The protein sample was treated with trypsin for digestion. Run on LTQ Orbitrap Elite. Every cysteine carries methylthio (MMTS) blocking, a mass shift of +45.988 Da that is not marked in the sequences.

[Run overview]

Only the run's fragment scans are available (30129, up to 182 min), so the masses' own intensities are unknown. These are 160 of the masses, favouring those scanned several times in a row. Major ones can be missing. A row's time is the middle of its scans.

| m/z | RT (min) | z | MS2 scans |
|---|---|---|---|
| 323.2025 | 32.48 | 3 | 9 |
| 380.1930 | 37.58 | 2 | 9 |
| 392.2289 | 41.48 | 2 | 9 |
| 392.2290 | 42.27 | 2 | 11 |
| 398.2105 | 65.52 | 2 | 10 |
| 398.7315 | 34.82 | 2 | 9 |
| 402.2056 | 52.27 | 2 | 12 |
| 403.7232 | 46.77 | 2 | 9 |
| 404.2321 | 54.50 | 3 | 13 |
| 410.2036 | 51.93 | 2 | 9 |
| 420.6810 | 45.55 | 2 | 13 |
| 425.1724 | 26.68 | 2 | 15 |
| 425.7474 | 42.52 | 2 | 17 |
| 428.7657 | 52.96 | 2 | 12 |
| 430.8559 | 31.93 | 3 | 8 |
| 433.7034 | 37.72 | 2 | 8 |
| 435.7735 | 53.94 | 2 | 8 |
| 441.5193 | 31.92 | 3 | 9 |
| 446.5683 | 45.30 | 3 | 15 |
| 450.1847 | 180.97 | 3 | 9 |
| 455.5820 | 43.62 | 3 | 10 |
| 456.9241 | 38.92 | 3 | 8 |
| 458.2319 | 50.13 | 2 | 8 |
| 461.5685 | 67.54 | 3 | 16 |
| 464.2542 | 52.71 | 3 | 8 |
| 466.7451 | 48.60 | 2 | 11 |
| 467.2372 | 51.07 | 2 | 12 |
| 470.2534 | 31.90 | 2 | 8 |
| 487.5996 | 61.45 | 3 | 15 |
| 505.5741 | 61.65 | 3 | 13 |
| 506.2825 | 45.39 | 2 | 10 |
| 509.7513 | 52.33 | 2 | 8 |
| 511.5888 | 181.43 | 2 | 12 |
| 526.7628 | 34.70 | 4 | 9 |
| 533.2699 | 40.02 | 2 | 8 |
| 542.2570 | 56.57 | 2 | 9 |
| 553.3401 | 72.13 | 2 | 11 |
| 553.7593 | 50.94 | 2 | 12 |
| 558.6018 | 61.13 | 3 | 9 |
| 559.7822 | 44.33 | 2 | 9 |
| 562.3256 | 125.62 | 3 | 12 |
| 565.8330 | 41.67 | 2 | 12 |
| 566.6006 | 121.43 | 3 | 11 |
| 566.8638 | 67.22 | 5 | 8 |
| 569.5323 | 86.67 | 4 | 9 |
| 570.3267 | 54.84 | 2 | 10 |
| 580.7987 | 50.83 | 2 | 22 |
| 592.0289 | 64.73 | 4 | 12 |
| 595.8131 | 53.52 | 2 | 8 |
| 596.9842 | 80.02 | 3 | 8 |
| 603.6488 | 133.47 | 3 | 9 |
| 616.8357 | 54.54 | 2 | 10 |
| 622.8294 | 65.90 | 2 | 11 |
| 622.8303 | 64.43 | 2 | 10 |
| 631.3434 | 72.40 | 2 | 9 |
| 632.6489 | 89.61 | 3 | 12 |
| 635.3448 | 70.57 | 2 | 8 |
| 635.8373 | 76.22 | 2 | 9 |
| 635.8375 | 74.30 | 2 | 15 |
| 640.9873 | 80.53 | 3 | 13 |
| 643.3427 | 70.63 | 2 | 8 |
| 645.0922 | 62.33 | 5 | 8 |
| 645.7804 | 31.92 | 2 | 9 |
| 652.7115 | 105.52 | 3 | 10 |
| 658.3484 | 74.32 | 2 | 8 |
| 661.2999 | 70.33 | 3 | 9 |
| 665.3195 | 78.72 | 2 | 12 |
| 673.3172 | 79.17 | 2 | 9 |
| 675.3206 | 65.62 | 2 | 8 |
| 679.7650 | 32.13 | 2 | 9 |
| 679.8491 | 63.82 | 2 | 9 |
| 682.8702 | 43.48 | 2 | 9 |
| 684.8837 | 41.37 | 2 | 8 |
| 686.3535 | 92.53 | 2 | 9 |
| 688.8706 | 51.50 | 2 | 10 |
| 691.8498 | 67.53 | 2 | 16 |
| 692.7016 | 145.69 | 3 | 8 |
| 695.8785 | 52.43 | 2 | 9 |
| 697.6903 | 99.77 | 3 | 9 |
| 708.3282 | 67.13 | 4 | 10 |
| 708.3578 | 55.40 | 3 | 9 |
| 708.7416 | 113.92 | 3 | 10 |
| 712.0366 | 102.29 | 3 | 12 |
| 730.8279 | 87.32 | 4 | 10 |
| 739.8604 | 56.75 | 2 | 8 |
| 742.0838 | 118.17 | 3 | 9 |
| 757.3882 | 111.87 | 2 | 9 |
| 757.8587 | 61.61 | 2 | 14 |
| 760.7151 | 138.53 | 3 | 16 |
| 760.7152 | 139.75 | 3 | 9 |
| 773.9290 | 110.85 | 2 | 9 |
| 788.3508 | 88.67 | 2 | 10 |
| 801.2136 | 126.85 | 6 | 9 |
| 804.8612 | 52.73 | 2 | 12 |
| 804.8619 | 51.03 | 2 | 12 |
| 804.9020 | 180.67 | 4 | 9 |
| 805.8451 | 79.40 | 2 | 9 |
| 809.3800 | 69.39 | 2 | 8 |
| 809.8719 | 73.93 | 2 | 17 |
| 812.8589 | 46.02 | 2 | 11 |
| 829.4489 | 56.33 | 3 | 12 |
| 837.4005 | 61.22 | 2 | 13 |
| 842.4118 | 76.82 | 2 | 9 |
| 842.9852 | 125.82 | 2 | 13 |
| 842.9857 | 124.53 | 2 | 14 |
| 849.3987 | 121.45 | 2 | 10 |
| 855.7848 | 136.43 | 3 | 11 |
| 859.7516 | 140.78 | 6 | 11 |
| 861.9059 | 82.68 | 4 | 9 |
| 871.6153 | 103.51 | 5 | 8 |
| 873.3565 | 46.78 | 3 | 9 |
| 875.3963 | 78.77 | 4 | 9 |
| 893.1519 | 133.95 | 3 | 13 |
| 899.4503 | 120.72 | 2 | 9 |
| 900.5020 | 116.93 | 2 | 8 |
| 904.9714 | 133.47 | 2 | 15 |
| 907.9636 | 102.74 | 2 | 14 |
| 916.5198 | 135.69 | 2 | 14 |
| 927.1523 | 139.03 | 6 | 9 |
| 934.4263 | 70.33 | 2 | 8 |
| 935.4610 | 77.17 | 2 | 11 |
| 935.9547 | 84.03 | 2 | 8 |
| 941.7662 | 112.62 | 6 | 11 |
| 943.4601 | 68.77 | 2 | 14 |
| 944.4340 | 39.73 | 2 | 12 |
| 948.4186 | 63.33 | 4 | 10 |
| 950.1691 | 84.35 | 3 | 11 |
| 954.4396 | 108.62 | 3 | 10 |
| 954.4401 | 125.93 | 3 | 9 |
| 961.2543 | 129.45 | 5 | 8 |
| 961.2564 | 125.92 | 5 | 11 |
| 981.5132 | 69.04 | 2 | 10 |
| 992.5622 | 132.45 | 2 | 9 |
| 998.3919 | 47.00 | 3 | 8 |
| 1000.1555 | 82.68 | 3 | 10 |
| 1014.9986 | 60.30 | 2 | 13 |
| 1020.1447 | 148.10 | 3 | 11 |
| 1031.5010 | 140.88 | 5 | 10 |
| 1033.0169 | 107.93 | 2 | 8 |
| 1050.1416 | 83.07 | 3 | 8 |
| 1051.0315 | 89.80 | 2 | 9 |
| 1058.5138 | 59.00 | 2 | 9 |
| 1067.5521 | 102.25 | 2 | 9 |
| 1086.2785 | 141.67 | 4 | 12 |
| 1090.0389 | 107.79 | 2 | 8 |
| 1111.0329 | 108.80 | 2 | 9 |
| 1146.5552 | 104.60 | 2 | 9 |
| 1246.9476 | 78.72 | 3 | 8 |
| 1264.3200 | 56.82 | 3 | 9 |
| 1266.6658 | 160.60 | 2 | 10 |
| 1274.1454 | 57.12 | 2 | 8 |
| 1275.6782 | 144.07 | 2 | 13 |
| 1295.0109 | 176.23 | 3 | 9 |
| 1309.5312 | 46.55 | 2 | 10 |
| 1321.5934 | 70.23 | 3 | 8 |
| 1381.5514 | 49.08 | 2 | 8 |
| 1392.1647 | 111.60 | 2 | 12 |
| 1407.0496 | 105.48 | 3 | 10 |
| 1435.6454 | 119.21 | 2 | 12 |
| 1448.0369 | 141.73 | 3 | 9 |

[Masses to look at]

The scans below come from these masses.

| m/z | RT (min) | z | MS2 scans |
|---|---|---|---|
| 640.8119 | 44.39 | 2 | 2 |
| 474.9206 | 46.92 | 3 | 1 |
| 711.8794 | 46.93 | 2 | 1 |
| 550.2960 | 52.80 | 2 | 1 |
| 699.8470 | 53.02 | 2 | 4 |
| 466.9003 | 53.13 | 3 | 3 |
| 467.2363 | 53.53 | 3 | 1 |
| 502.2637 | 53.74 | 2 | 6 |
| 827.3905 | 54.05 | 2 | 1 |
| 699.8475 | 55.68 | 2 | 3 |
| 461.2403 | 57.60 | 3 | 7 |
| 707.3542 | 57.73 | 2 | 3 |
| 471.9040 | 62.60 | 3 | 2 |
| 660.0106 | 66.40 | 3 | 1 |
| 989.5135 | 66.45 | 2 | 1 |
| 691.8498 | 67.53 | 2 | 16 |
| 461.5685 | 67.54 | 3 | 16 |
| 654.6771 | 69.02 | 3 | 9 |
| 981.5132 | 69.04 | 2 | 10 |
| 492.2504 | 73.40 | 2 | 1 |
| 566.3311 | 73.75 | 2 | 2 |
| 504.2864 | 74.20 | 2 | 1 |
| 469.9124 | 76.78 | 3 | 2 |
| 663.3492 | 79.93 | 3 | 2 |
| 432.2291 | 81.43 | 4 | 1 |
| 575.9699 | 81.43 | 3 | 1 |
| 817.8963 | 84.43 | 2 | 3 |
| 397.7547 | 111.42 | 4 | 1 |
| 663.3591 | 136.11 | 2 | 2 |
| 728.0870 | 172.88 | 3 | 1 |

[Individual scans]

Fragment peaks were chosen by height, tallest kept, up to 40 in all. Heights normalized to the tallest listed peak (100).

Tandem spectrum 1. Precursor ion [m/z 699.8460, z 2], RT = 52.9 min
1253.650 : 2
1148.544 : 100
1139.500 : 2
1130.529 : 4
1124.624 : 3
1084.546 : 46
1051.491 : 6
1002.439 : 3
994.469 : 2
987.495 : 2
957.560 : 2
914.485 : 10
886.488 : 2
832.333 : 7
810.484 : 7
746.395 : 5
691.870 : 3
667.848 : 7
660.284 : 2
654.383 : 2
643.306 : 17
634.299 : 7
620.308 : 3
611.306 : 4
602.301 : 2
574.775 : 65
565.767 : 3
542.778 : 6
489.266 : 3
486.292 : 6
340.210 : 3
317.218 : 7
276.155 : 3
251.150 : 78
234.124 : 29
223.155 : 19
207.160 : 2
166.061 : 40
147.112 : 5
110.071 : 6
Ions assigned: {"y1 +K": 147.112, "y3 +GL": 317.218, "y5 +GN[+0.9840]": 489.266, "y6 +M": 620.308, "y9 +NM[+15.9949]L": 994.469, "y10 +G": 1051.491, "y11 +P": 1148.544, "y11^2": 574.775, "y12^2 +H": 643.306, "b2 +IH": 251.150, "b11": 1139.500, "y10-CH4SO": 987.495, "y11-CH4SO": 1084.546, "y11-CH4SO^2": 542.778, "y12-CH4SO^2": 611.306, "b6-CH4SO": 602.301, "a2": 223.155, "prec-CH4SO^2": 667.848, "internal PGNM[+15.9949]LM": 660.284, "imm. H": 110.071}
Match: IHPGNM[+15.9949]LMGN[+0.9840]GLK - 90%

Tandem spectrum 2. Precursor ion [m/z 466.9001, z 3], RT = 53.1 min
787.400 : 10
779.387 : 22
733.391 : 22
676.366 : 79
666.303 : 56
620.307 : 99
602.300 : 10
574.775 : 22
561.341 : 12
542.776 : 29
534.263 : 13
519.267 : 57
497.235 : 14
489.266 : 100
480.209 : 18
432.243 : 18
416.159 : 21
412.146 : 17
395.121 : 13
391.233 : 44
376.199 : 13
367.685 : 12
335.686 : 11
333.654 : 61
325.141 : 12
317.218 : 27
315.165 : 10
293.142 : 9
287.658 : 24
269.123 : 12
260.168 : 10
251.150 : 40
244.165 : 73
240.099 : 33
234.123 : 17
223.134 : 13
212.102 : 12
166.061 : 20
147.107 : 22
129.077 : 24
The same neutral mass as scan 1, in a different charge state and at about the same time. Shared peaks include scan 1's b2, y3, y5, y6 and y11^2.
Ions assigned: {"y3 +GLK": 317.218, "y4 +N[+0.9840]": 432.243, "y5 +G": 489.266, "y6 +M": 620.307, "y7 +L": 733.391, "y11^2": 574.775, "b2 +IH": 251.150, "b5 +PGN": 519.267, "b6 +M[+15.9949]": 666.303, "b6^2": 333.654, "b7 +L": 779.387, "y11-CH4SO^2": 542.776, "b6-CH4SO": 602.300, "b6-NH3^2": 325.141, "internal PGN": 269.123, "internal PGNM[+15.9949]": 416.159}
Match: IHPGNM[+15.9949]LMGN[+0.9840]GLK - 95% or IHP[+15.9949]GNMLMGN[+0.9840]GLK - 5%

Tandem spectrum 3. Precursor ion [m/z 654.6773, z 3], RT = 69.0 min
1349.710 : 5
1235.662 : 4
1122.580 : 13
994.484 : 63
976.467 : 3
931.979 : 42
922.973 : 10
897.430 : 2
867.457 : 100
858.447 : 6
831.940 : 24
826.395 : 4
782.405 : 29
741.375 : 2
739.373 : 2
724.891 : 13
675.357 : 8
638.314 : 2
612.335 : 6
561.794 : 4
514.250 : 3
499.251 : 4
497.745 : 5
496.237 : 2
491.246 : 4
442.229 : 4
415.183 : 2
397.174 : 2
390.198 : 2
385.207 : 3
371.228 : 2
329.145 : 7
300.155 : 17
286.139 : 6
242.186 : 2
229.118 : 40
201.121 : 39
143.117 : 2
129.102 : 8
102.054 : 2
Ions assigned: {"y3 +NEK": 390.198, "y4 +T": 491.246, "y5 +F": 638.314, "y7 +ST": 826.395, "y8 +A": 897.430, "y9 +P": 994.484, "y9^2": 497.745, "y10 +K": 1122.580, "y10^2": 561.794, "y11 +L": 1235.662, "y12 +N": 1349.710, "y12^2": 675.357, "y13^2 +V": 724.891, "y14^2 +D": 782.405, "y15^2 +V": 831.940, "y16^2 +A": 867.457, "y17^2 +E": 931.979, "b2 +VE": 229.118, "b3 +A": 300.155, "b5 +VD": 514.250, "b12^2": 612.335, "y1-H2O": 129.102, "y9-H2O": 976.467, "y16-H2O^2": 858.447, "y17-H2O^2": 922.973, "b5-H2O": 496.237, "a2": 201.121, "internal LK": 242.186, "internal AVD": 286.139, "internal DVN": 329.145, "internal AVDV": 385.207, "internal EAVD": 415.183, "internal DVNL": 442.229, "imm. E": 102.054}
Match: VEAVDVNLKPASTFTNEK - 99%

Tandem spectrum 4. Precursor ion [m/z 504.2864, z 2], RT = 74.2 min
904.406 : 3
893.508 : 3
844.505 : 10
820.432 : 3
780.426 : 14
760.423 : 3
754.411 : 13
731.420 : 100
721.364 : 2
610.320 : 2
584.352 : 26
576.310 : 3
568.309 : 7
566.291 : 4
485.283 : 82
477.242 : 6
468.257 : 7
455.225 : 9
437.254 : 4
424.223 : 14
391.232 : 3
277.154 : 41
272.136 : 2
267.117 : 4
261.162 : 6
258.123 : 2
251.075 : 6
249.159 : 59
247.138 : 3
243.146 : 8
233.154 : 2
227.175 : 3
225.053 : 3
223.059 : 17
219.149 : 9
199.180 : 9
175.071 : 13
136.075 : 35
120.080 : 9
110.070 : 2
Ions assigned: {"y4": 485.283, "y4^2": 243.146, "y5 +V": 584.352, "y6 +F": 731.420, "y7 +L": 844.505, "b2 +YL": 277.154, "b3 +F": 424.223, "y2-NH3": 272.136, "y4-NH3": 468.257, "a2": 249.159, "internal LF": 261.162, "imm. F": 120.080, "imm. Y": 136.075}
Match: YLFVPVNR - 98%

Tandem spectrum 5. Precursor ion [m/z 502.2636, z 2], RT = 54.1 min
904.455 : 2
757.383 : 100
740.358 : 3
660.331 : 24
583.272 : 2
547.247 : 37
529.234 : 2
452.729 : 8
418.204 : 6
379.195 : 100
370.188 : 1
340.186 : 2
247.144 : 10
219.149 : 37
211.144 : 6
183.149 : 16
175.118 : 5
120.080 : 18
Ions assigned: {"y1 +R": 175.118, "y3 +QD": 418.204, "y4 +E": 547.247, "y5 +I": 660.331, "y6 +P": 757.383, "y6^2": 379.195, "y7 +F": 904.455, "y7^2": 452.729, "b2 +VF": 247.144, "y4-H2O": 529.234, "y6-NH3": 740.358, "y6-H2O^2": 370.188, "a2": 219.149, "internal PI-CO": 183.149, "internal PI": 211.144, "internal PIE": 340.186, "internal PIEQD": 583.272, "imm. F": 120.080}
Match: VFPIEQDR - 99%

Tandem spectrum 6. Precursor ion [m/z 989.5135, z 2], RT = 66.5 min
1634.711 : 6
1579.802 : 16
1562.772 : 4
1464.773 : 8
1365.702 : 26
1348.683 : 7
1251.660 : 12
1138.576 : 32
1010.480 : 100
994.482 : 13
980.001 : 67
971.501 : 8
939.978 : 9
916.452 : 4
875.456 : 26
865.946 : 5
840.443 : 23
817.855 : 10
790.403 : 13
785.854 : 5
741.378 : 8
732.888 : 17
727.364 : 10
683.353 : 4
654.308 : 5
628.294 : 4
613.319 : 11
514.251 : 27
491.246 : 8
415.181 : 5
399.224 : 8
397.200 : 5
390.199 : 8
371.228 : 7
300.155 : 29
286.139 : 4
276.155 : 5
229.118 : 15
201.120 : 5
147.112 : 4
Against scan 3, the neutral mass is about 16.00 Da heavier. Recurring here: scan 3's b2, b3, b5, y3 and y4. Moved by the same mass, divided by the ion's charge: scan 3's y9 to 1010.480, y10 to 1138.576, y11 to 1251.660, y12 to 1365.702, y12^2 to 683.353.
Ions assigned: {"y1 +K": 147.112, "y2 +E": 276.155, "y3 +N": 390.199, "y4 +T": 491.246, "y9": 1010.480, "y10 +K": 1138.576, "y11 +L": 1251.660, "y12 +N": 1365.702, "y12^2": 683.353, "y13 +V": 1464.773, "y13^2": 732.888, "y14 +D": 1579.802, "y14^2": 790.403, "y16^2 +AV": 875.456, "y17^2 +E": 939.978, "b2 +VE": 229.118, "b3 +A": 300.155, "b4 +V": 399.224, "b5 +D": 514.251, "b6 +V": 613.319, "b7 +N": 727.364, "b8 +L": 840.443, "b17^2": 916.452, "y12-NH3": 1348.683, "y14-NH3": 1562.772, "a2": 201.120, "a4": 371.228, "internal AVD": 286.139, "internal EAVD": 415.181}
Match: VEAVDVNLKP[+15.9949]ASTFTNEK - 55% or something unlisted - 45%

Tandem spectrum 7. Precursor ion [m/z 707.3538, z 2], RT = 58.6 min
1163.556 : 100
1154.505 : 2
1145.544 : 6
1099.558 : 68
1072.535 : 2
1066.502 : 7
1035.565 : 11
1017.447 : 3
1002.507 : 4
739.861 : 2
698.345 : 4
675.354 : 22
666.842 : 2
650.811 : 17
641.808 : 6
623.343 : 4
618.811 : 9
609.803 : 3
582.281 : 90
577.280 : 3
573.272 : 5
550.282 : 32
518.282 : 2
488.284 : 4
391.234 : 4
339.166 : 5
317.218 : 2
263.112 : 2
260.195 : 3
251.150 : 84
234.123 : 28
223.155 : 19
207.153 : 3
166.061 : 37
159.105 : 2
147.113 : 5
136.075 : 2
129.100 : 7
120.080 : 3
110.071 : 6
Relative to scan 2, this peptide measures about 15.01 Da heavier. Recurring here: scan 2's b2 and y3. Moved by the same mass, divided by the ion's charge: that scan's y11^2 to 582.281.
Ions assigned: {"y1 +K": 147.113, "y2 +L": 260.195, "y3 +G": 317.218, "y5 +GN": 488.284, "y10": 1066.502, "y11 +P": 1163.556, "y11^2": 582.281, "y12^2 +H": 650.811, "b2 +IH": 251.150, "b11": 1154.505, "y10-CH4SO": 1002.507, "y11-CH4SO": 1099.558, "y11-CH4SO^2": 550.282, "y12-CH4SO^2": 618.811, "a2": 223.155, "prec-CH4SO^2": 675.354, "prec-H2O^2": 698.345, "imm. H": 110.071}
Match: IHPGNM[+15.9949]LM[+15.9949]GNGLK - 99%

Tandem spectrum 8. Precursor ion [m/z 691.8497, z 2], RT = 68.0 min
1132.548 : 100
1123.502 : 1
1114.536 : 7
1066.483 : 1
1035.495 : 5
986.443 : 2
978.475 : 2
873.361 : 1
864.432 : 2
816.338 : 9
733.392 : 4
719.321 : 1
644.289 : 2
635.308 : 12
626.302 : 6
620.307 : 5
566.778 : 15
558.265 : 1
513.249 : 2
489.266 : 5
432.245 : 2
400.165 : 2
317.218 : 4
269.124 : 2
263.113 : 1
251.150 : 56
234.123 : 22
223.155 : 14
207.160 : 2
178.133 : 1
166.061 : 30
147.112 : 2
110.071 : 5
Against scan 1, the neutral mass is about 15.99 Da lighter. Shared peaks include scan 1's b2, y1, y3, y5 and y6. Moved by the same mass, divided by the ion's charge: scan 1's b11 to 1123.502, y9 to 978.475, y10 to 1035.495, y11 to 1132.548, y11^2 to 566.778.
Ions assigned: {"y1 +K": 147.112, "y3 +GL": 317.218, "y4 +N[+0.9840]": 432.245, "y5 +G": 489.266, "y6 +M": 620.307, "y7 +L": 733.392, "y8 +M": 864.432, "y9 +N": 978.475, "y10 +G": 1035.495, "y11 +P": 1132.548, "y11^2": 566.778, "y12^2 +H": 635.308, "b2 +IH": 251.150, "b10": 1066.483, "b11 +G": 1123.502, "y11-NH3^2": 558.265, "a2": 223.155, "internal PGN": 269.124, "internal PGNM": 400.165, "internal PGNML": 513.249, "internal PGNMLM": 644.289, "imm. H": 110.071}
Match: IHPGNMLMGN[+0.9840]GLK - 99%

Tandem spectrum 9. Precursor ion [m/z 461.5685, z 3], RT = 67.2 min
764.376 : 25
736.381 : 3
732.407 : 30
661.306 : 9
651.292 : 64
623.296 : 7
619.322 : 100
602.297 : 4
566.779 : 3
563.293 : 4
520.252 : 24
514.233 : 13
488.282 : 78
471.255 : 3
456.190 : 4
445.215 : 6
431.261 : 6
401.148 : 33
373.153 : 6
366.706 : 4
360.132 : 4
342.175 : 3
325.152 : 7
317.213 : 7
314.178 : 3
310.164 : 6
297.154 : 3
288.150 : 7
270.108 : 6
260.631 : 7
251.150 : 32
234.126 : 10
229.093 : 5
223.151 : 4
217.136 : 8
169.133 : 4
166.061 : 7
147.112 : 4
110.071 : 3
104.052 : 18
The same neutral mass as scan 8, at another charge. A modification may sit on another residue here, which would move the fragments between the two sites. The peaks in common include that scan's b2, y1 and y11^2.
Ions assigned: {"y1 +K": 147.112, "y4 +NGL": 431.261, "y5 +G": 488.282, "y6 +M": 619.322, "y6^2": 310.164, "y7 +L": 732.407, "y7^2": 366.706, "y11^2": 566.779, "b2 +IH": 251.150, "b5 +PGN[+0.9840]": 520.252, "b5^2": 260.631, "b6 +M": 651.292, "b7 +L": 764.376, "y5-NH3": 471.255, "y6-NH3": 602.297, "a6": 623.296, "a7": 736.381, "internal GNG": 229.093, "internal PGN[+0.9840]": 270.108, "internal GNGL": 342.175, "internal MGNG": 360.132, "internal PGN[+0.9840]M": 401.148, "internal PGN[+0.9840]ML": 514.233, "imm. M": 104.052, "imm. H": 110.071}
Match: IHPGN[+0.9840]MLMGNGLK - 95%

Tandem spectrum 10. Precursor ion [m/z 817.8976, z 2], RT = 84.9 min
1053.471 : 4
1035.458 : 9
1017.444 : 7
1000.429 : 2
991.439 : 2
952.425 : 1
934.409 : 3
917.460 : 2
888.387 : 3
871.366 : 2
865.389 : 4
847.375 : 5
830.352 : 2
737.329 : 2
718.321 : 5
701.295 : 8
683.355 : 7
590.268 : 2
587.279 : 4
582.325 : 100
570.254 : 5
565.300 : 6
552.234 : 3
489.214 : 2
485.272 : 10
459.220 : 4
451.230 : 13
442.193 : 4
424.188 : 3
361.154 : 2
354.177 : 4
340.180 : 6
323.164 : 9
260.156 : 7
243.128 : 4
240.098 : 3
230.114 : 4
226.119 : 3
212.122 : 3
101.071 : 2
Ions assigned: {"y4": 485.272, "y5 +P": 582.325, "b2 +QT": 230.114, "b4 +QT": 459.220, "b5 +Q": 587.279, "b6 +M": 718.321, "b7 +F": 865.389, "b8 +S": 952.425, "b9 +T": 1053.471, "y5-NH3": 565.300, "b4-NH3": 442.193, "b5-NH3": 570.254, "b6-NH3": 701.295, "b7-H2O": 847.375, "b8-H2O": 934.409, "b9-H2O": 1035.458, "a1": 101.071, "internal PQ": 226.119, "internal PQQ": 354.177, "internal TQM": 361.154, "internal PPQQ": 451.230, "internal QTQM": 489.214}
Match: QTQTQMFSTPPQQL - 99%

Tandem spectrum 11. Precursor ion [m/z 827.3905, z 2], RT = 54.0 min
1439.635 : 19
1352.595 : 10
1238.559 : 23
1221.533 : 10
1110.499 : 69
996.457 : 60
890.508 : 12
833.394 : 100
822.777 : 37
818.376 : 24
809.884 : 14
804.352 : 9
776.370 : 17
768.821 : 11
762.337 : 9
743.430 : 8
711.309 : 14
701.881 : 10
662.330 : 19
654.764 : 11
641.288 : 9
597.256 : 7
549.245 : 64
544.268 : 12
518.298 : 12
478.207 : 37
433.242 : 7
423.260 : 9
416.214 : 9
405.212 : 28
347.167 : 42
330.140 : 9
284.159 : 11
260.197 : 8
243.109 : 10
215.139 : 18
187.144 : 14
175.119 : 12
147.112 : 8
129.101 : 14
Ions assigned: {"y1 +R": 175.119, "y3 +GD": 347.167, "y4 +M": 478.207, "y5 +A": 549.245, "y6 +I": 662.330, "y7 +N": 776.370, "y8 +G": 833.394, "y9 +Y": 996.457, "y10 +N": 1110.499, "y11 +Q": 1238.559, "y12 +N": 1352.595, "y13 +S": 1439.635, "b2 +LT": 215.139, "b4 +SN": 416.214, "b5 +Q": 544.268, "y3-NH3": 330.140, "y11-NH3": 1221.533, "y13-H2O^2": 711.309, "y14-NH3^2": 762.337, "b3-H2O": 284.159, "b6-NH3": 641.288, "b7-NH3": 804.352, "a2": 187.144, "prec-H2O^2": 818.376, "internal NQ": 243.109}
Match: LTSNQNYGNIAMGDR - 90%

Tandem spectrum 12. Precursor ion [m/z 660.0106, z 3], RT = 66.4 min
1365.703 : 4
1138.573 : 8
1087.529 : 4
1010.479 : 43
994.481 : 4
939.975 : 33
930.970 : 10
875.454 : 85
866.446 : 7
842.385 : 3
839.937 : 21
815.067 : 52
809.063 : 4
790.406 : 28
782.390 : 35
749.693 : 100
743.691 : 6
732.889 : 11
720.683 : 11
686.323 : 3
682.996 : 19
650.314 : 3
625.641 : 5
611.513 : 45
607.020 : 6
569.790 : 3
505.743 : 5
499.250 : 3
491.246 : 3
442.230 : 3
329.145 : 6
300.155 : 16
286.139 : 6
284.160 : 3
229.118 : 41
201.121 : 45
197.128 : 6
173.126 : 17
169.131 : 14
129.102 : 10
Ions assigned: {"y4": 491.246, "y9": 1010.479, "y9^2": 505.743, "y10 +K": 1138.573, "y10^2": 569.790, "y12 +NL": 1365.703, "y13^2 +V": 732.889, "y14^2 +D": 790.406, "y15^2 +V": 839.937, "y16^2 +A": 875.454, "y17^2 +E": 939.975, "b2 +VE": 229.118, "b3 +A": 300.155, "y1-H2O": 129.102, "y16-H2O^2": 866.446, "y17-H2O^2": 930.970, "a2": 201.121, "internal AVD": 286.139, "internal DVN": 329.145, "internal DVNL": 442.230}
Match: VEAVDVNLKP[+15.9949]ASTFTNEK - 45% or something unlisted - 55%

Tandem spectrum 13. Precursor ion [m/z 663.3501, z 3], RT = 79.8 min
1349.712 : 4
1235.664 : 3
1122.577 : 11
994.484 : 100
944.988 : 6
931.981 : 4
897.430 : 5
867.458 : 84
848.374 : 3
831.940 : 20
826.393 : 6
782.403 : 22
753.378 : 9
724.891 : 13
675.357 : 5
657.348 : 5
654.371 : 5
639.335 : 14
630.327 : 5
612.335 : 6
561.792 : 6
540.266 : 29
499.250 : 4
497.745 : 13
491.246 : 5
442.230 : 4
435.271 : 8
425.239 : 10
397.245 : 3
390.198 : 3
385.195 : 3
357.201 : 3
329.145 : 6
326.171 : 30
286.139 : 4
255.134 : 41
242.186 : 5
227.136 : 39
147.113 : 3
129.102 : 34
Relative to scan 3, this peptide measures about 26.02 Da heavier. Shared peaks include that scan's y11, y12, y12^2, y13^2, y14^2, y15^2, y16^2 and y17^2. Moved by the same mass: that scan's b2 to 255.134, b3 to 326.171, b5 to 540.266.
Ions assigned: {"y1 +K": 147.113, "y3 +NE": 390.198, "y4 +T": 491.246, "y7 +STF": 826.393, "y8 +A": 897.430, "y9 +P": 994.484, "y9^2": 497.745, "y10 +K": 1122.577, "y10^2": 561.792, "y11 +L": 1235.664, "y12 +N": 1349.712, "y12^2": 675.357, "y13^2 +V": 724.891, "y14^2 +D": 782.403, "y15^2 +V": 831.940, "y16^2 +A": 867.458, "y17^2 +E": 931.981, "b2 +[+26.0157]-VE": 255.134, "b3 +A": 326.171, "b4 +V": 425.239, "b5 +D": 540.266, "b6 +V": 639.335, "b7 +N": 753.378, "y1-H2O": 129.102, "a2": 227.136, "a4": 397.245, "prec-H2O^3": 657.348, "internal LK": 242.186, "internal AVD": 286.139, "internal DVN": 329.145, "internal DVNL": 442.230}
Match: [+26.0157]-VEAVDVNLKPASTFTNEK - 85% or something unlisted - 15%

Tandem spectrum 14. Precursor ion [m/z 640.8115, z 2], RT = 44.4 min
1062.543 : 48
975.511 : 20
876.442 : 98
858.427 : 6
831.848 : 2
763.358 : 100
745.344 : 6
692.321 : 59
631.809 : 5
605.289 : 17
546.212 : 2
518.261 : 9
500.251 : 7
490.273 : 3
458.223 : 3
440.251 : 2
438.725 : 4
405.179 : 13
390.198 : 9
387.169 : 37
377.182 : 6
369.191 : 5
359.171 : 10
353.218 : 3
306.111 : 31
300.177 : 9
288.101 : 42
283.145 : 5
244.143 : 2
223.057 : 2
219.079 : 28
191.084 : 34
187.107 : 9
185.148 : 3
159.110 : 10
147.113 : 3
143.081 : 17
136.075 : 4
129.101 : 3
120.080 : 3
Ions assigned: {"y1 +K": 147.113, "y3 +NE": 390.198, "y5 +SQ": 605.289, "y6 +S": 692.321, "y8 +LA": 876.442, "y8^2": 438.725, "y9 +V": 975.511, "y10 +S": 1062.543, "b2 +SM": 219.079, "b3 +S": 306.111, "b4 +V": 405.179, "b5 +L": 518.261, "b8 +ASS": 763.358, "y1-H2O": 129.101, "y8-H2O": 858.427, "b3-H2O": 288.101, "b4-H2O": 387.169, "b5-H2O": 500.251, "a2": 191.084, "a4": 377.182, "a5": 490.273, "prec-H2O^2": 631.809, "internal SV": 187.107}
Match: SMSVLASSQNEK - 99%

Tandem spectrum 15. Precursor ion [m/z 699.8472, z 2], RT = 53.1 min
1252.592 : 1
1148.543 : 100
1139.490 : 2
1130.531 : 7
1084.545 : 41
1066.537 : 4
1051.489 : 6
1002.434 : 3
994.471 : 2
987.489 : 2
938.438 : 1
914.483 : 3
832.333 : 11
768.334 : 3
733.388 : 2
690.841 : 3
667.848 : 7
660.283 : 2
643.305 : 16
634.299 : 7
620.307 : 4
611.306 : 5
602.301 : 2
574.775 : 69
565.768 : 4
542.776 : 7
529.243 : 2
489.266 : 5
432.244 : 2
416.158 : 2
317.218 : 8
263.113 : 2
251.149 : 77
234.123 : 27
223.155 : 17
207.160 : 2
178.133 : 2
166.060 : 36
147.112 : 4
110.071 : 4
Same neutral mass as scan 2, at another charge and at about the same time. The peaks in common include that scan's b2, y3, y4, y5, y6, y7 and y11^2.
Ions assigned: {"y1 +K": 147.112, "y3 +GL": 317.218, "y4 +N[+0.9840]": 432.244, "y5 +G": 489.266, "y6 +M": 620.307, "y7 +L": 733.388, "y9 +NM[+15.9949]": 994.471, "y10 +G": 1051.489, "y11 +P": 1148.543, "y11^2": 574.775, "y12^2 +H": 643.305, "b2 +IH": 251.149, "b11": 1139.490, "b12 +L": 1252.592, "y10-CH4SO": 987.489, "y11-CH4SO": 1084.545, "y11-CH4SO^2": 542.776, "y12-CH4SO^2": 611.306, "b6-CH4SO": 602.301, "a2": 223.155, "prec-CH4SO^2": 667.848, "prec-H2O^2": 690.841, "internal PGNM[+15.9949]": 416.158, "internal PGNM[+15.9949]L": 529.243, "internal PGNM[+15.9949]LM": 660.283, "imm. H": 110.071}
Match: IHPGNM[+15.9949]LMGN[+0.9840]GLK - 99%

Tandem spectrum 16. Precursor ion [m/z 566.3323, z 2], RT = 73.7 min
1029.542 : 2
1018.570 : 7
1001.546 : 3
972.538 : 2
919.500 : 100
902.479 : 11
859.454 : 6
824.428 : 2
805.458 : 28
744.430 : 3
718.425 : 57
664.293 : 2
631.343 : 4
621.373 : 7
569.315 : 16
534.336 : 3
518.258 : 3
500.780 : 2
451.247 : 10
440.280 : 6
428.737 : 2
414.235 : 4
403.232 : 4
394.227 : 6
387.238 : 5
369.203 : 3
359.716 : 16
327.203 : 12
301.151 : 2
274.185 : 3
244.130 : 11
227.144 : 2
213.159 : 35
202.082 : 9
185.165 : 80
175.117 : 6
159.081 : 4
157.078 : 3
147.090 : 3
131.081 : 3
Ions assigned: {"y1 +R": 175.117, "y2 +V": 274.185, "y4 +FL": 534.336, "y5 +S": 621.373, "y6 +P": 718.425, "y6^2": 359.716, "y7 +S": 805.458, "y7^2": 403.232, "y8 +N": 919.500, "y9 +V": 1018.570, "b2 +LV": 213.159, "b3 +N": 327.203, "b4 +S": 414.235, "y7-H2O^2": 394.227, "y8-NH3": 902.479, "y8-H2O^2": 451.247, "y9-NH3": 1001.546, "y9-H2O^2": 500.780, "a2": 185.165, "internal NS": 202.082, "internal VNS": 301.151}
Match: LVNSPSFLVR - 99%

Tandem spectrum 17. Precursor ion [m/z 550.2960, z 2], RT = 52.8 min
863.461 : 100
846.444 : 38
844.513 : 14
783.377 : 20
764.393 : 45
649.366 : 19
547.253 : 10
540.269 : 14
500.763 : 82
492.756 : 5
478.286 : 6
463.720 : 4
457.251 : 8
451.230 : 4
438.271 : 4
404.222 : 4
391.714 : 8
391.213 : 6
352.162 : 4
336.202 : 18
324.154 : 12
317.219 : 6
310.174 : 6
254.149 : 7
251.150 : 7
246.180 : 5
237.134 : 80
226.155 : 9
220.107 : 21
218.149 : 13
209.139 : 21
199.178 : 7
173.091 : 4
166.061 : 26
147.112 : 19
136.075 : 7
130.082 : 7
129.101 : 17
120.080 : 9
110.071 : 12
Ions assigned: {"y1 +K": 147.112, "y2 +A": 218.149, "y3 +V": 317.219, "y6 +FGQ": 649.366, "y7 +D": 764.393, "y8 +V": 863.461, "y9^2 +H": 500.763, "b2 +VH": 237.134, "b3 +V": 336.202, "b4 +D": 451.230, "b7 +FGQ": 783.377, "y1-H2O": 129.101, "a2": 209.139, "internal HVD": 352.162, "imm. H": 110.071, "imm. F": 120.080}
Match: VHVDFGQVAK - 99%

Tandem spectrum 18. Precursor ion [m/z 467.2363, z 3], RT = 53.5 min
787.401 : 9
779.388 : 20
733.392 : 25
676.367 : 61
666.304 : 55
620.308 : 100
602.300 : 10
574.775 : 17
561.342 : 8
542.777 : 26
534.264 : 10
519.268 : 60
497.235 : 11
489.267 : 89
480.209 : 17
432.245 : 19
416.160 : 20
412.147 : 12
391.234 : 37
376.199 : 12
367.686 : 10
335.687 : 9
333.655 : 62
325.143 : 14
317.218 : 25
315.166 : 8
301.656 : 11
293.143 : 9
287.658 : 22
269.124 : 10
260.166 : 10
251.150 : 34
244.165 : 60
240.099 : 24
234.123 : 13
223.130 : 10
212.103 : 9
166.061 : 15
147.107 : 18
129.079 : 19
Ions assigned: {"y3 +GLK": 317.218, "y4 +N[+0.9840]": 432.245, "y5 +G": 489.267, "y6 +M": 620.308, "y7 +L": 733.392, "y11^2": 574.775, "b2 +IH": 251.150, "b5 +PGN": 519.268, "b6 +M[+15.9949]": 666.304, "b6^2": 333.655, "b7 +L": 779.388, "y11-CH4SO^2": 542.777, "b6-CH4SO": 602.300, "b6-NH3^2": 325.143, "internal PGN": 269.124, "internal PGNM[+15.9949]": 416.160}
Match: IHPGNM[+15.9949]LMGN[+0.9840]GLK as its M+1 isotope - 40% or something unlisted - 60%

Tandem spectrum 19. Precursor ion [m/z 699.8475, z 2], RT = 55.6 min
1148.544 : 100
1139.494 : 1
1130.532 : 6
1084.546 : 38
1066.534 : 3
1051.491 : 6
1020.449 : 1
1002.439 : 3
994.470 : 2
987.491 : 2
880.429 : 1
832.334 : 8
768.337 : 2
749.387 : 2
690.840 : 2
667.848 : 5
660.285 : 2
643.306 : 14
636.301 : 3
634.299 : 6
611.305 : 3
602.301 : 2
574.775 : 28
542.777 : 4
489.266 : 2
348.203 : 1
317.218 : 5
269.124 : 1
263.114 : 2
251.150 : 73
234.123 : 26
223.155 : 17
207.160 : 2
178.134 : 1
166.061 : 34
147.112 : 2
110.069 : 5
The same precursor as scan 15, but 2 min later. A modification may sit on another residue here, which would move the fragments between the two sites. Shared peaks include scan 15's y1, y3, y5, y9, y10, y11, y11^2 and y12^2.
Ions assigned: {"y1 +K": 147.112, "y3 +GL": 317.218, "y5 +GN[+0.9840]": 489.266, "y6 +M[+15.9949]": 636.301, "y7 +L": 749.387, "y8 +M": 880.429, "y9 +N": 994.470, "y10 +G": 1051.491, "y11 +P": 1148.544, "y11^2": 574.775, "y12^2 +H": 643.306, "b2 +IH": 251.150, "b3 +P": 348.203, "b11": 1139.494, "y10-CH4SO": 987.491, "y11-CH4SO": 1084.546, "y11-CH4SO^2": 542.777, "y12-CH4SO^2": 611.305, "a2": 223.155, "prec-CH4SO^2": 667.848, "prec-H2O^2": 690.840, "internal PGN": 269.124, "internal PGNMLM[+15.9949]": 660.285, "imm. H": 110.069}
Match: IHPGNMLM[+15.9949]GN[+0.9840]GLK - 95%

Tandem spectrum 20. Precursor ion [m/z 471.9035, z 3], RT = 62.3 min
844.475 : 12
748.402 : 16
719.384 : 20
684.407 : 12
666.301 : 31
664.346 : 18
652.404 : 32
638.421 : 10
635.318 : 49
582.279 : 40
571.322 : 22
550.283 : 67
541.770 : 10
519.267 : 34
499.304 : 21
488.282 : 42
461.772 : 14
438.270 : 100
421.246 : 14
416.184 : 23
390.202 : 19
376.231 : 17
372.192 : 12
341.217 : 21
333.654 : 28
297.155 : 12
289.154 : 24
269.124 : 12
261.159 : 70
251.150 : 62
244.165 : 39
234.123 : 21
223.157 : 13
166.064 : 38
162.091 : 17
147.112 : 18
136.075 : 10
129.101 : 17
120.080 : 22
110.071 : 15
The same neutral mass as scan 7, at another charge, but 4 min later. Shared peaks include scan 7's b2, y1, y5 and y11^2.
Ions assigned: {"y1 +K": 147.112, "y5": 488.282, "y6 +M[+15.9949]": 635.318, "y7 +L": 748.402, "y11^2": 582.279, "b2 +IH": 251.150, "b5 +PGN": 519.267, "b6 +M[+15.9949]": 666.301, "b6^2": 333.654, "y1-H2O": 129.101, "y6-CH4SO": 571.322, "y7-CH4SO": 684.407, "y11-CH4SO^2": 550.283, "a2": 223.157, "internal PGN": 269.124, "imm. H": 110.071}
Match: IHPGNM[+15.9949]LM[+15.9949]GNGLK - 99%

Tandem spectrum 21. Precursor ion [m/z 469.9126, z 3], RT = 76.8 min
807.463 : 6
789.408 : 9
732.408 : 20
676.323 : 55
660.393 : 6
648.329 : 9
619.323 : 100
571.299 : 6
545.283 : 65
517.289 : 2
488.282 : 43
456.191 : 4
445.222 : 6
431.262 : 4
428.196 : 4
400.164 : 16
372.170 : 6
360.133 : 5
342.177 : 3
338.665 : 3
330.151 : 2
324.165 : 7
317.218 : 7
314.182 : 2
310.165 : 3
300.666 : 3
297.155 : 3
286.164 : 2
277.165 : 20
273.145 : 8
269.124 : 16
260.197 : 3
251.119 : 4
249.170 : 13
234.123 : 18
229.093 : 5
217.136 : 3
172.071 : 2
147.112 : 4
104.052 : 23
Compared with scan 7, the neutral mass is about 5.98 Da lighter. Recurring here: that scan's y1, y2, y3 and y5.
Ions assigned: {"y1 +K": 147.112, "y2 +L": 260.197, "y3 +G": 317.218, "y4 +N": 431.262, "y5 +G": 488.282, "y6 +M": 619.323, "y6^2": 310.165, "y7 +L": 732.408, "b2 +[+26.0157]-IH": 277.165, "b5 +PGN": 545.283, "b5^2": 273.145, "b6 +M": 676.323, "b6^2": 338.665, "b7 +L": 789.408, "b6-NH3^2": 330.151, "a2": 249.170, "a5": 517.289, "a6": 648.329, "internal GN": 172.071, "internal GNG": 229.093, "internal PGN": 269.124, "internal GNGL": 342.177, "internal MGNG": 360.133, "internal PGNM": 400.164, "imm. M": 104.052}
Match: [+26.0157]-IHPGNMLMGNGLK - 90%

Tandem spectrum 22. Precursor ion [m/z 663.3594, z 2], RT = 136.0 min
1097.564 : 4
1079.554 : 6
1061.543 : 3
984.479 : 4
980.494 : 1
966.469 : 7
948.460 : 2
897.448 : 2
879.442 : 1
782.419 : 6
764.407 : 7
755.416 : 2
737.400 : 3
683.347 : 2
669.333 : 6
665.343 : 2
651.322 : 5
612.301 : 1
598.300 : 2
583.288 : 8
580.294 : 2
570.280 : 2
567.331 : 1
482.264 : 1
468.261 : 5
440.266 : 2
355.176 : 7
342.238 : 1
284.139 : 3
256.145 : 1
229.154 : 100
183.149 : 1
Ions assigned: {"y2 +PL": 229.154, "y3 +L": 342.238, "b6": 598.300, "b7 +A": 669.333, "b8 +I": 782.419, "b9 +D": 897.448, "b10 +S": 984.479, "b11 +L": 1097.564, "b6-H2O": 580.294, "b7-H2O": 651.322, "b8-H2O": 764.407, "b9-H2O": 879.442, "b10-H2O": 966.469, "b11-H2O": 1079.554, "internal PW-CO": 256.145, "internal PW": 284.139, "internal PWA": 355.176, "internal PWAI": 468.261, "internal PWAID": 583.288}
Match: VGGTPWAIDSLPL - 99%

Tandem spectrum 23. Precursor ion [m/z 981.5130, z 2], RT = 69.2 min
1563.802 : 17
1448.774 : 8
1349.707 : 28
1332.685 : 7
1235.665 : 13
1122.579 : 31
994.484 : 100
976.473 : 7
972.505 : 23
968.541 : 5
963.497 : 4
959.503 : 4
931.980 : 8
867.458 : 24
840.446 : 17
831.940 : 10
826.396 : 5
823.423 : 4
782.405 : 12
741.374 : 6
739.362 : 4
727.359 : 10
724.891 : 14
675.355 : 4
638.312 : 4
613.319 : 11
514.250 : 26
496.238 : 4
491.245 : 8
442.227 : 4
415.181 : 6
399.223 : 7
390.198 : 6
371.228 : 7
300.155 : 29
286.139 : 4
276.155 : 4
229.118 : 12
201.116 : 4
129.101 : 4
Same neutral mass as scan 3, in a different charge state and at about the same time. Shared peaks include that scan's y11, y12, y12^2, y13^2, y14^2, y15^2, y16^2 and y17^2.
Ions assigned: {"y2 +EK": 276.155, "y3 +N": 390.198, "y4 +T": 491.245, "y5 +F": 638.312, "y6 +T": 739.362, "y7 +S": 826.396, "y9 +PA": 994.484, "y10 +K": 1122.579, "y11 +L": 1235.665, "y12 +N": 1349.707, "y12^2": 675.355, "y13 +V": 1448.774, "y13^2": 724.891, "y14 +D": 1563.802, "y14^2": 782.405, "y15^2 +V": 831.940, "y16^2 +A": 867.458, "y17^2 +E": 931.980, "b2 +VE": 229.118, "b3 +A": 300.155, "b4 +V": 399.223, "b5 +D": 514.250, "b6 +V": 613.319, "b7 +N": 727.359, "b8 +L": 840.446, "b9 +K": 968.541, "y1-H2O": 129.101, "y9-H2O": 976.473, "y12-NH3": 1332.685, "b5-H2O": 496.238, "b8-NH3": 823.423, "a4": 371.228, "prec-H2O^2": 972.505, "internal AVD": 286.139, "internal EAVD": 415.181, "internal DVNL": 442.227}
Match: VEAVDVNLKPASTFTNEK - 99%

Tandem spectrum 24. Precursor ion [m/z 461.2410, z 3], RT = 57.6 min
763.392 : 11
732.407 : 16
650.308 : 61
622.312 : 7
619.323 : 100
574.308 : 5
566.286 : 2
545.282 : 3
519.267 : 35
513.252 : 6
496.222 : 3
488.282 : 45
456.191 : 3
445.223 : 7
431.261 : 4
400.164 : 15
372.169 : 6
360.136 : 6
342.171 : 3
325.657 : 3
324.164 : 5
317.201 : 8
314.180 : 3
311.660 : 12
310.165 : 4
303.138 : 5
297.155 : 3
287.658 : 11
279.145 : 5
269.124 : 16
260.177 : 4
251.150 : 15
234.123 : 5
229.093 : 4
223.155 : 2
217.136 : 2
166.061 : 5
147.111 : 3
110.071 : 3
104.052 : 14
Against scan 9, the neutral mass is about 0.98 Da lighter. Shared peaks include that scan's b2, y1, y4, y5, y6, y6^2 and y7. Moved by the same mass, divided by the ion's charge: scan 9's b5 to 519.267, b6 to 650.308, b7 to 763.392, y11^2 to 566.286.
Ions assigned: {"y1 +K": 147.111, "y4 +NGL": 431.261, "y5 +G": 488.282, "y6 +M": 619.323, "y6^2": 310.165, "y7 +L": 732.407, "y11^2": 566.286, "b2 +IH": 251.150, "b5 +PGN": 519.267, "b6 +M": 650.308, "b6^2": 325.657, "b7 +L": 763.392, "a2": 223.155, "a6": 622.312, "internal GNG": 229.093, "internal PGN": 269.124, "internal MGNG": 360.136, "internal PGNM": 400.164, "internal PGNML": 513.252, "imm. M": 104.052, "imm. H": 110.071}
Match: IHPGNMLMGNGLK - 99%

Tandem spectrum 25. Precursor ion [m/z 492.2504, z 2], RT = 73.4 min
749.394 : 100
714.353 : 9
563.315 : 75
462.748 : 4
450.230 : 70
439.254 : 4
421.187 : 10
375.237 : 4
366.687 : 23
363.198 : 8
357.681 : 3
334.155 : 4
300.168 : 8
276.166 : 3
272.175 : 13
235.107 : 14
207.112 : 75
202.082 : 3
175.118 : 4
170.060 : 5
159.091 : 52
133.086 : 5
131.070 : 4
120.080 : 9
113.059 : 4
Ions assigned: {"y1 +R": 175.118, "y2 +T": 276.166, "y3 +S": 363.198, "y4 +S": 450.230, "y5 +L": 563.315, "y6 +W": 749.394, "b2 +SF": 235.107, "b3 +W": 421.187, "y6-NH3^2": 366.687, "a2": 207.112, "internal WL-CO": 272.175, "internal WL": 300.168, "internal FW": 334.155, "imm. F": 120.080, "imm. W": 159.091}
Match: SFWLSSTR - 99%

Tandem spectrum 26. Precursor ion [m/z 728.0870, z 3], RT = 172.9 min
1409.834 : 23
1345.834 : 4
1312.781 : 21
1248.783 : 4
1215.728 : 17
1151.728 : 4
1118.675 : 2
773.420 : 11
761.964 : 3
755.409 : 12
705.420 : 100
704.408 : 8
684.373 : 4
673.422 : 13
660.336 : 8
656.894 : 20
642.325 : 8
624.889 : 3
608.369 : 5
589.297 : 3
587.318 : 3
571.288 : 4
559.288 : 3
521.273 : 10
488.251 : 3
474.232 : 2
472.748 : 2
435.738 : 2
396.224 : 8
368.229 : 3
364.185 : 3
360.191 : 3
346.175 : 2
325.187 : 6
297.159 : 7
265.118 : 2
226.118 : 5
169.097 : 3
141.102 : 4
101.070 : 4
Ions assigned: none
Match: no reliable match

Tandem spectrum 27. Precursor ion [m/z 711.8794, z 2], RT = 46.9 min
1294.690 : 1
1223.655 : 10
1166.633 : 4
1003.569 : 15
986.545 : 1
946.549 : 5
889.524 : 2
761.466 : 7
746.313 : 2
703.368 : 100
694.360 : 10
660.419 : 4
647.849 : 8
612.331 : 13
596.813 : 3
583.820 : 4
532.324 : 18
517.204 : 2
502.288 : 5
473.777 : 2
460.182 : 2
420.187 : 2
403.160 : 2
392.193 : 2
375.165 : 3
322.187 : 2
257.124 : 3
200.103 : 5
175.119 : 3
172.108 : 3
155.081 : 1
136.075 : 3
Ions assigned: {"y1 +R": 175.119, "y2 +F": 322.187, "y4 +PI": 532.324, "y5 +K": 660.419, "y6 +T": 761.466, "y7 +Q": 889.524, "y8 +G": 946.549, "y8^2": 473.777, "y9 +G": 1003.569, "y9^2": 502.288, "y10 +Y": 1166.633, "y10^2": 583.820, "y11 +G": 1223.655, "y11^2": 612.331, "y12 +A": 1294.690, "y12^2": 647.849, "b2 +QA": 200.103, "b3 +G": 257.124, "b4 +Y": 420.187, "y9-NH3": 986.545, "b4-NH3": 403.160, "b5-NH3": 460.182, "b6-NH3": 517.204, "b8-NH3": 746.313, "a2": 172.108, "a4": 392.193, "prec-NH3^2": 703.368, "imm. Y": 136.075}
Match: QAGYGGQTKPIFR - 99%

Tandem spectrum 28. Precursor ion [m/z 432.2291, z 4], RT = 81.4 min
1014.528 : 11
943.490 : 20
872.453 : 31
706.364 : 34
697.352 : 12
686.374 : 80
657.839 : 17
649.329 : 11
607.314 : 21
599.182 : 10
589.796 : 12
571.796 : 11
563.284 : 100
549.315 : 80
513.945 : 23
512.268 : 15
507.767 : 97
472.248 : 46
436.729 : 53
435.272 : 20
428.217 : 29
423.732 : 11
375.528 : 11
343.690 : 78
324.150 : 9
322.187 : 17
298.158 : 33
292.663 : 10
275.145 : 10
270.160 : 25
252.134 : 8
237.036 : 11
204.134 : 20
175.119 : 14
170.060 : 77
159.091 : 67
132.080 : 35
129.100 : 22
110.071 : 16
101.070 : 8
Ions assigned: {"y1 +R": 175.119, "y2 +F": 322.187, "y3 +I": 435.272, "y4 +N": 549.315, "y5 +H": 686.374, "y5^2": 343.690, "y6 +W": 872.453, "y6^2": 436.729, "y7 +A": 943.490, "y7^2": 472.248, "y8 +A": 1014.528, "y8^2": 507.767, "y9^2 +Q": 571.796, "y10^2 +A": 607.314, "y11^2 +T": 657.839, "y12^2 +P": 706.364, "y13^3 +K": 513.945, "b5^2": 292.663, "y6-NH3^2": 428.217, "y9-NH3^2": 563.284, "y11-NH3^2": 649.329, "b2-NH3": 298.158, "imm. Q": 101.070, "imm. H": 110.071, "imm. W": 159.091}
Match: WKPTAQAAWHNIFR - 99%

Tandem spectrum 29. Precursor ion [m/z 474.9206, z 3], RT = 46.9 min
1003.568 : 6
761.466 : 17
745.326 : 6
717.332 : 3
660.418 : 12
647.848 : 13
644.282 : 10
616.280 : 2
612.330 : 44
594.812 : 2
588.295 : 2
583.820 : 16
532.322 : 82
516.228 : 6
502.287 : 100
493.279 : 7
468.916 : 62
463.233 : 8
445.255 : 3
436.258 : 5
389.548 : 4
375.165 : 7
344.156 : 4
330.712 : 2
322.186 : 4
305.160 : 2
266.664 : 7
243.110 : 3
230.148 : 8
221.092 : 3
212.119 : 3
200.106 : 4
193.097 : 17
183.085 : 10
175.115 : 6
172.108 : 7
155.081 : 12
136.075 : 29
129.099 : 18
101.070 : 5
The same neutral mass as scan 27, at another charge and at about the same time. Shared peaks include that scan's y4, y5, y6, y9, y9^2, y10^2, y11^2 and y12^2.
Ions assigned: {"y2 +FR": 322.186, "y4 +PI": 532.322, "y4^2": 266.664, "y5 +K": 660.418, "y5^2": 330.712, "y6 +T": 761.466, "y9 +GGQ": 1003.568, "y9^2": 502.287, "y10^2 +Y": 583.820, "y10^3": 389.548, "y11^2 +G": 612.330, "y12^2 +A": 647.848, "y2-NH3": 305.160, "y7-H2O^2": 436.258, "y9-H2O^2": 493.279, "b7-H2O": 644.282, "b8-H2O": 745.326, "a1": 101.070, "a2": 172.108, "prec-H2O^3": 468.916, "internal GY-CO": 193.097, "internal GY": 221.092, "internal TK": 230.148, "internal GGQ": 243.110, "internal GGQT": 344.156, "imm. Y": 136.075}
Match: QAGYGGQTKPIFR - 99%

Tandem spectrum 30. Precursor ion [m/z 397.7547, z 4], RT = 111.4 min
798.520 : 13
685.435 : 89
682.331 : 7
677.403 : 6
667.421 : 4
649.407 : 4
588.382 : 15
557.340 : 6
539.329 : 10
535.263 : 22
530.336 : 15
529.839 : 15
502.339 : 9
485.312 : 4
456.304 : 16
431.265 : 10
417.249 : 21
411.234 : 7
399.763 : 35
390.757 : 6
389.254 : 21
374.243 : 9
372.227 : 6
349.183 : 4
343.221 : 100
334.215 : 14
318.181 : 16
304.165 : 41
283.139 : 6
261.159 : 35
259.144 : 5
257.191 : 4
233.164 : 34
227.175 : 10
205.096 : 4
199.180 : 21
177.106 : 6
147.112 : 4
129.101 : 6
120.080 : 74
Ions assigned: {"y1 +K": 147.112, "y5": 588.382, "y6 +P": 685.435, "y6^2": 343.221, "y7 +L": 798.520, "y7^2": 399.763, "y8^2 +L": 456.304, "y9^2 +F": 529.839, "b3 +VGF": 304.165, "b4 +L": 417.249, "b5 +L": 530.336, "b6 +F": 677.403, "a2": 129.101, "a4": 389.254, "a5": 502.339, "a6": 649.407, "internal LL-CO": 199.180, "internal GF": 205.096, "internal LL": 227.175, "internal FL-CO": 233.164, "internal FL": 261.159, "internal PGQ": 283.139, "internal GFL": 318.181, "internal FLL": 374.243, "internal PGQK": 411.234, "internal GFLL": 431.265, "internal PGQKK": 539.329, "imm. F": 120.080}
Match: VGFLLFLLPGQKKK - 99%

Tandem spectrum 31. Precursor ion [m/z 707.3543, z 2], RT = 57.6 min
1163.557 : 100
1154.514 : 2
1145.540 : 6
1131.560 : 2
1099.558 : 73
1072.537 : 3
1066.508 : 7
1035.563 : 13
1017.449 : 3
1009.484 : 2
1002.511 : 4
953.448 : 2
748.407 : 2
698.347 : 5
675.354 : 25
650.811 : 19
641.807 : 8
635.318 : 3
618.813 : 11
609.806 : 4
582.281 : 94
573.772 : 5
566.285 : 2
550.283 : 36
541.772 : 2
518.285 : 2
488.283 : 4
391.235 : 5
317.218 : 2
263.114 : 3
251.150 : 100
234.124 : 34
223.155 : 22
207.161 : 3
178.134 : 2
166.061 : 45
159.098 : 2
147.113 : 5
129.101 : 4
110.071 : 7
Same precursor as scan 7. The peaks in common include scan 7's b11, y1, y3, y5, y10, y11, y11^2 and y12^2.
Ions assigned: {"y1 +K": 147.113, "y3 +GL": 317.218, "y5 +GN": 488.283, "y6 +M[+15.9949]": 635.318, "y7 +L": 748.407, "y9 +NM[+15.9949]": 1009.484, "y10 +G": 1066.508, "y11 +P": 1163.557, "y11^2": 582.281, "y12^2 +H": 650.811, "b2 +IH": 251.150, "b11": 1154.514, "y1-H2O": 129.101, "y10-CH4SO": 1002.511, "y11-CH4SO": 1099.558, "y11-CH4SO^2": 550.283, "y11-NH3^2": 573.772, "y12-CH4SO^2": 618.813, "a2": 223.155, "prec-CH4SO^2": 675.354, "prec-H2O^2": 698.347, "imm. H": 110.071}
Match: IHPGNM[+15.9949]LM[+15.9949]GNGLK - 99%

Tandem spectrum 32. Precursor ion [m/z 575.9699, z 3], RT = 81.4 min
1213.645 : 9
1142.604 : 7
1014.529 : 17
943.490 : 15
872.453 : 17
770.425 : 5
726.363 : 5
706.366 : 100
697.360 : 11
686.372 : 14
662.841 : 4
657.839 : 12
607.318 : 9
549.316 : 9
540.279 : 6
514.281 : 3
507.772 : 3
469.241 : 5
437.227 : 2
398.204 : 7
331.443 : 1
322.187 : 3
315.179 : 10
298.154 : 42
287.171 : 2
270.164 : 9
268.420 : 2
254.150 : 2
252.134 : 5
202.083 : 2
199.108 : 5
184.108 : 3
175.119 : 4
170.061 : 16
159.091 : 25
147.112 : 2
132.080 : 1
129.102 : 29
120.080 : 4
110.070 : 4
The same neutral mass as scan 28, at another charge and at about the same time. Shared peaks include scan 28's y5, y6, y7, y8, y8^2, y10^2, y11^2 and y12^2.
Ions assigned: {"y1 +R": 175.119, "y2 +F": 322.187, "y4 +NI": 549.316, "y5 +H": 686.372, "y6 +W": 872.453, "y7 +A": 943.490, "y8 +A": 1014.529, "y8^2": 507.772, "y10^2 +AQ": 607.318, "y11^2 +T": 657.839, "y12^2 +P": 706.366, "y13^2 +K": 770.425, "b2 +WK": 315.179, "y12-H2O^2": 697.360, "b2-NH3": 298.154, "internal PT": 199.108, "internal PTAQ": 398.204, "internal PTAQA": 469.241, "internal PTAQAA": 540.279, "imm. H": 110.070, "imm. F": 120.080, "imm. W": 159.091}
Match: WKPTAQAAWHNIFR - 99%

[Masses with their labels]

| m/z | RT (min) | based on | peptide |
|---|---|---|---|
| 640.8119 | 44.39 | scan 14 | SMSVLASSQNEK |
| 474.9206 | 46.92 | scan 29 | QAGYGGQTKPIFR |
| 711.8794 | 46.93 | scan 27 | QAGYGGQTKPIFR |
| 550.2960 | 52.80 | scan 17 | VHVDFGQVAK |
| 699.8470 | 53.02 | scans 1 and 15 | IHPGNM[+15.9949]LMGN[+0.9840]GLK |
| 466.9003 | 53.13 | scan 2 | IHPGNM[+15.9949]LMGN[+0.9840]GLK (site uncertain) |
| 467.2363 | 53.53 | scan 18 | IHPGNM[+15.9949]LMGN[+0.9840]GLK as its M+1 isotope (only a guess) |
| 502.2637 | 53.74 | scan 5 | VFPIEQDR |
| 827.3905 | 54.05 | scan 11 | LTSNQNYGNIAMGDR |
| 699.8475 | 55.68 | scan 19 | IHPGNMLM[+15.9949]GN[+0.9840]GLK |
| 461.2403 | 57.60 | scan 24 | IHPGNMLMGNGLK |
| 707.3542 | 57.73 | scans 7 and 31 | IHPGNM[+15.9949]LM[+15.9949]GNGLK |
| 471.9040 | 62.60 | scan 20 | IHPGNM[+15.9949]LM[+15.9949]GNGLK |
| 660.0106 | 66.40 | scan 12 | VEAVDVNLKP[+15.9949]ASTFTNEK (only a guess) |
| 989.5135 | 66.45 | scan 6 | VEAVDVNLKP[+15.9949]ASTFTNEK (uncertain) |
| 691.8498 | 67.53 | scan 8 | IHPGNMLMGN[+0.9840]GLK |
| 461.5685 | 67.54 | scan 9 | IHPGN[+0.9840]MLMGNGLK |
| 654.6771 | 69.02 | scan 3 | VEAVDVNLKPASTFTNEK |
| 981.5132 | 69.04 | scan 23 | VEAVDVNLKPASTFTNEK |
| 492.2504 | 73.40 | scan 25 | SFWLSSTR |
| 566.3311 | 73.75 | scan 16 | LVNSPSFLVR |
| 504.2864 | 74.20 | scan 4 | YLFVPVNR |
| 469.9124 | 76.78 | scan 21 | [+26.0157]-IHPGNMLMGNGLK |
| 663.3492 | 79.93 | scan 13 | [+26.0157]-VEAVDVNLKPASTFTNEK |
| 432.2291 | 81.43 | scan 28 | WKPTAQAAWHNIFR |
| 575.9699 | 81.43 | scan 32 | WKPTAQAAWHNIFR |
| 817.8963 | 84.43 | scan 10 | QTQTQMFSTPPQQL |
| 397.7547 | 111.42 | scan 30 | VGFLLFLLPGQKKK |
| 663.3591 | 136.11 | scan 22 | VGGTPWAIDSLPL |
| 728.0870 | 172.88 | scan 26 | not assigned |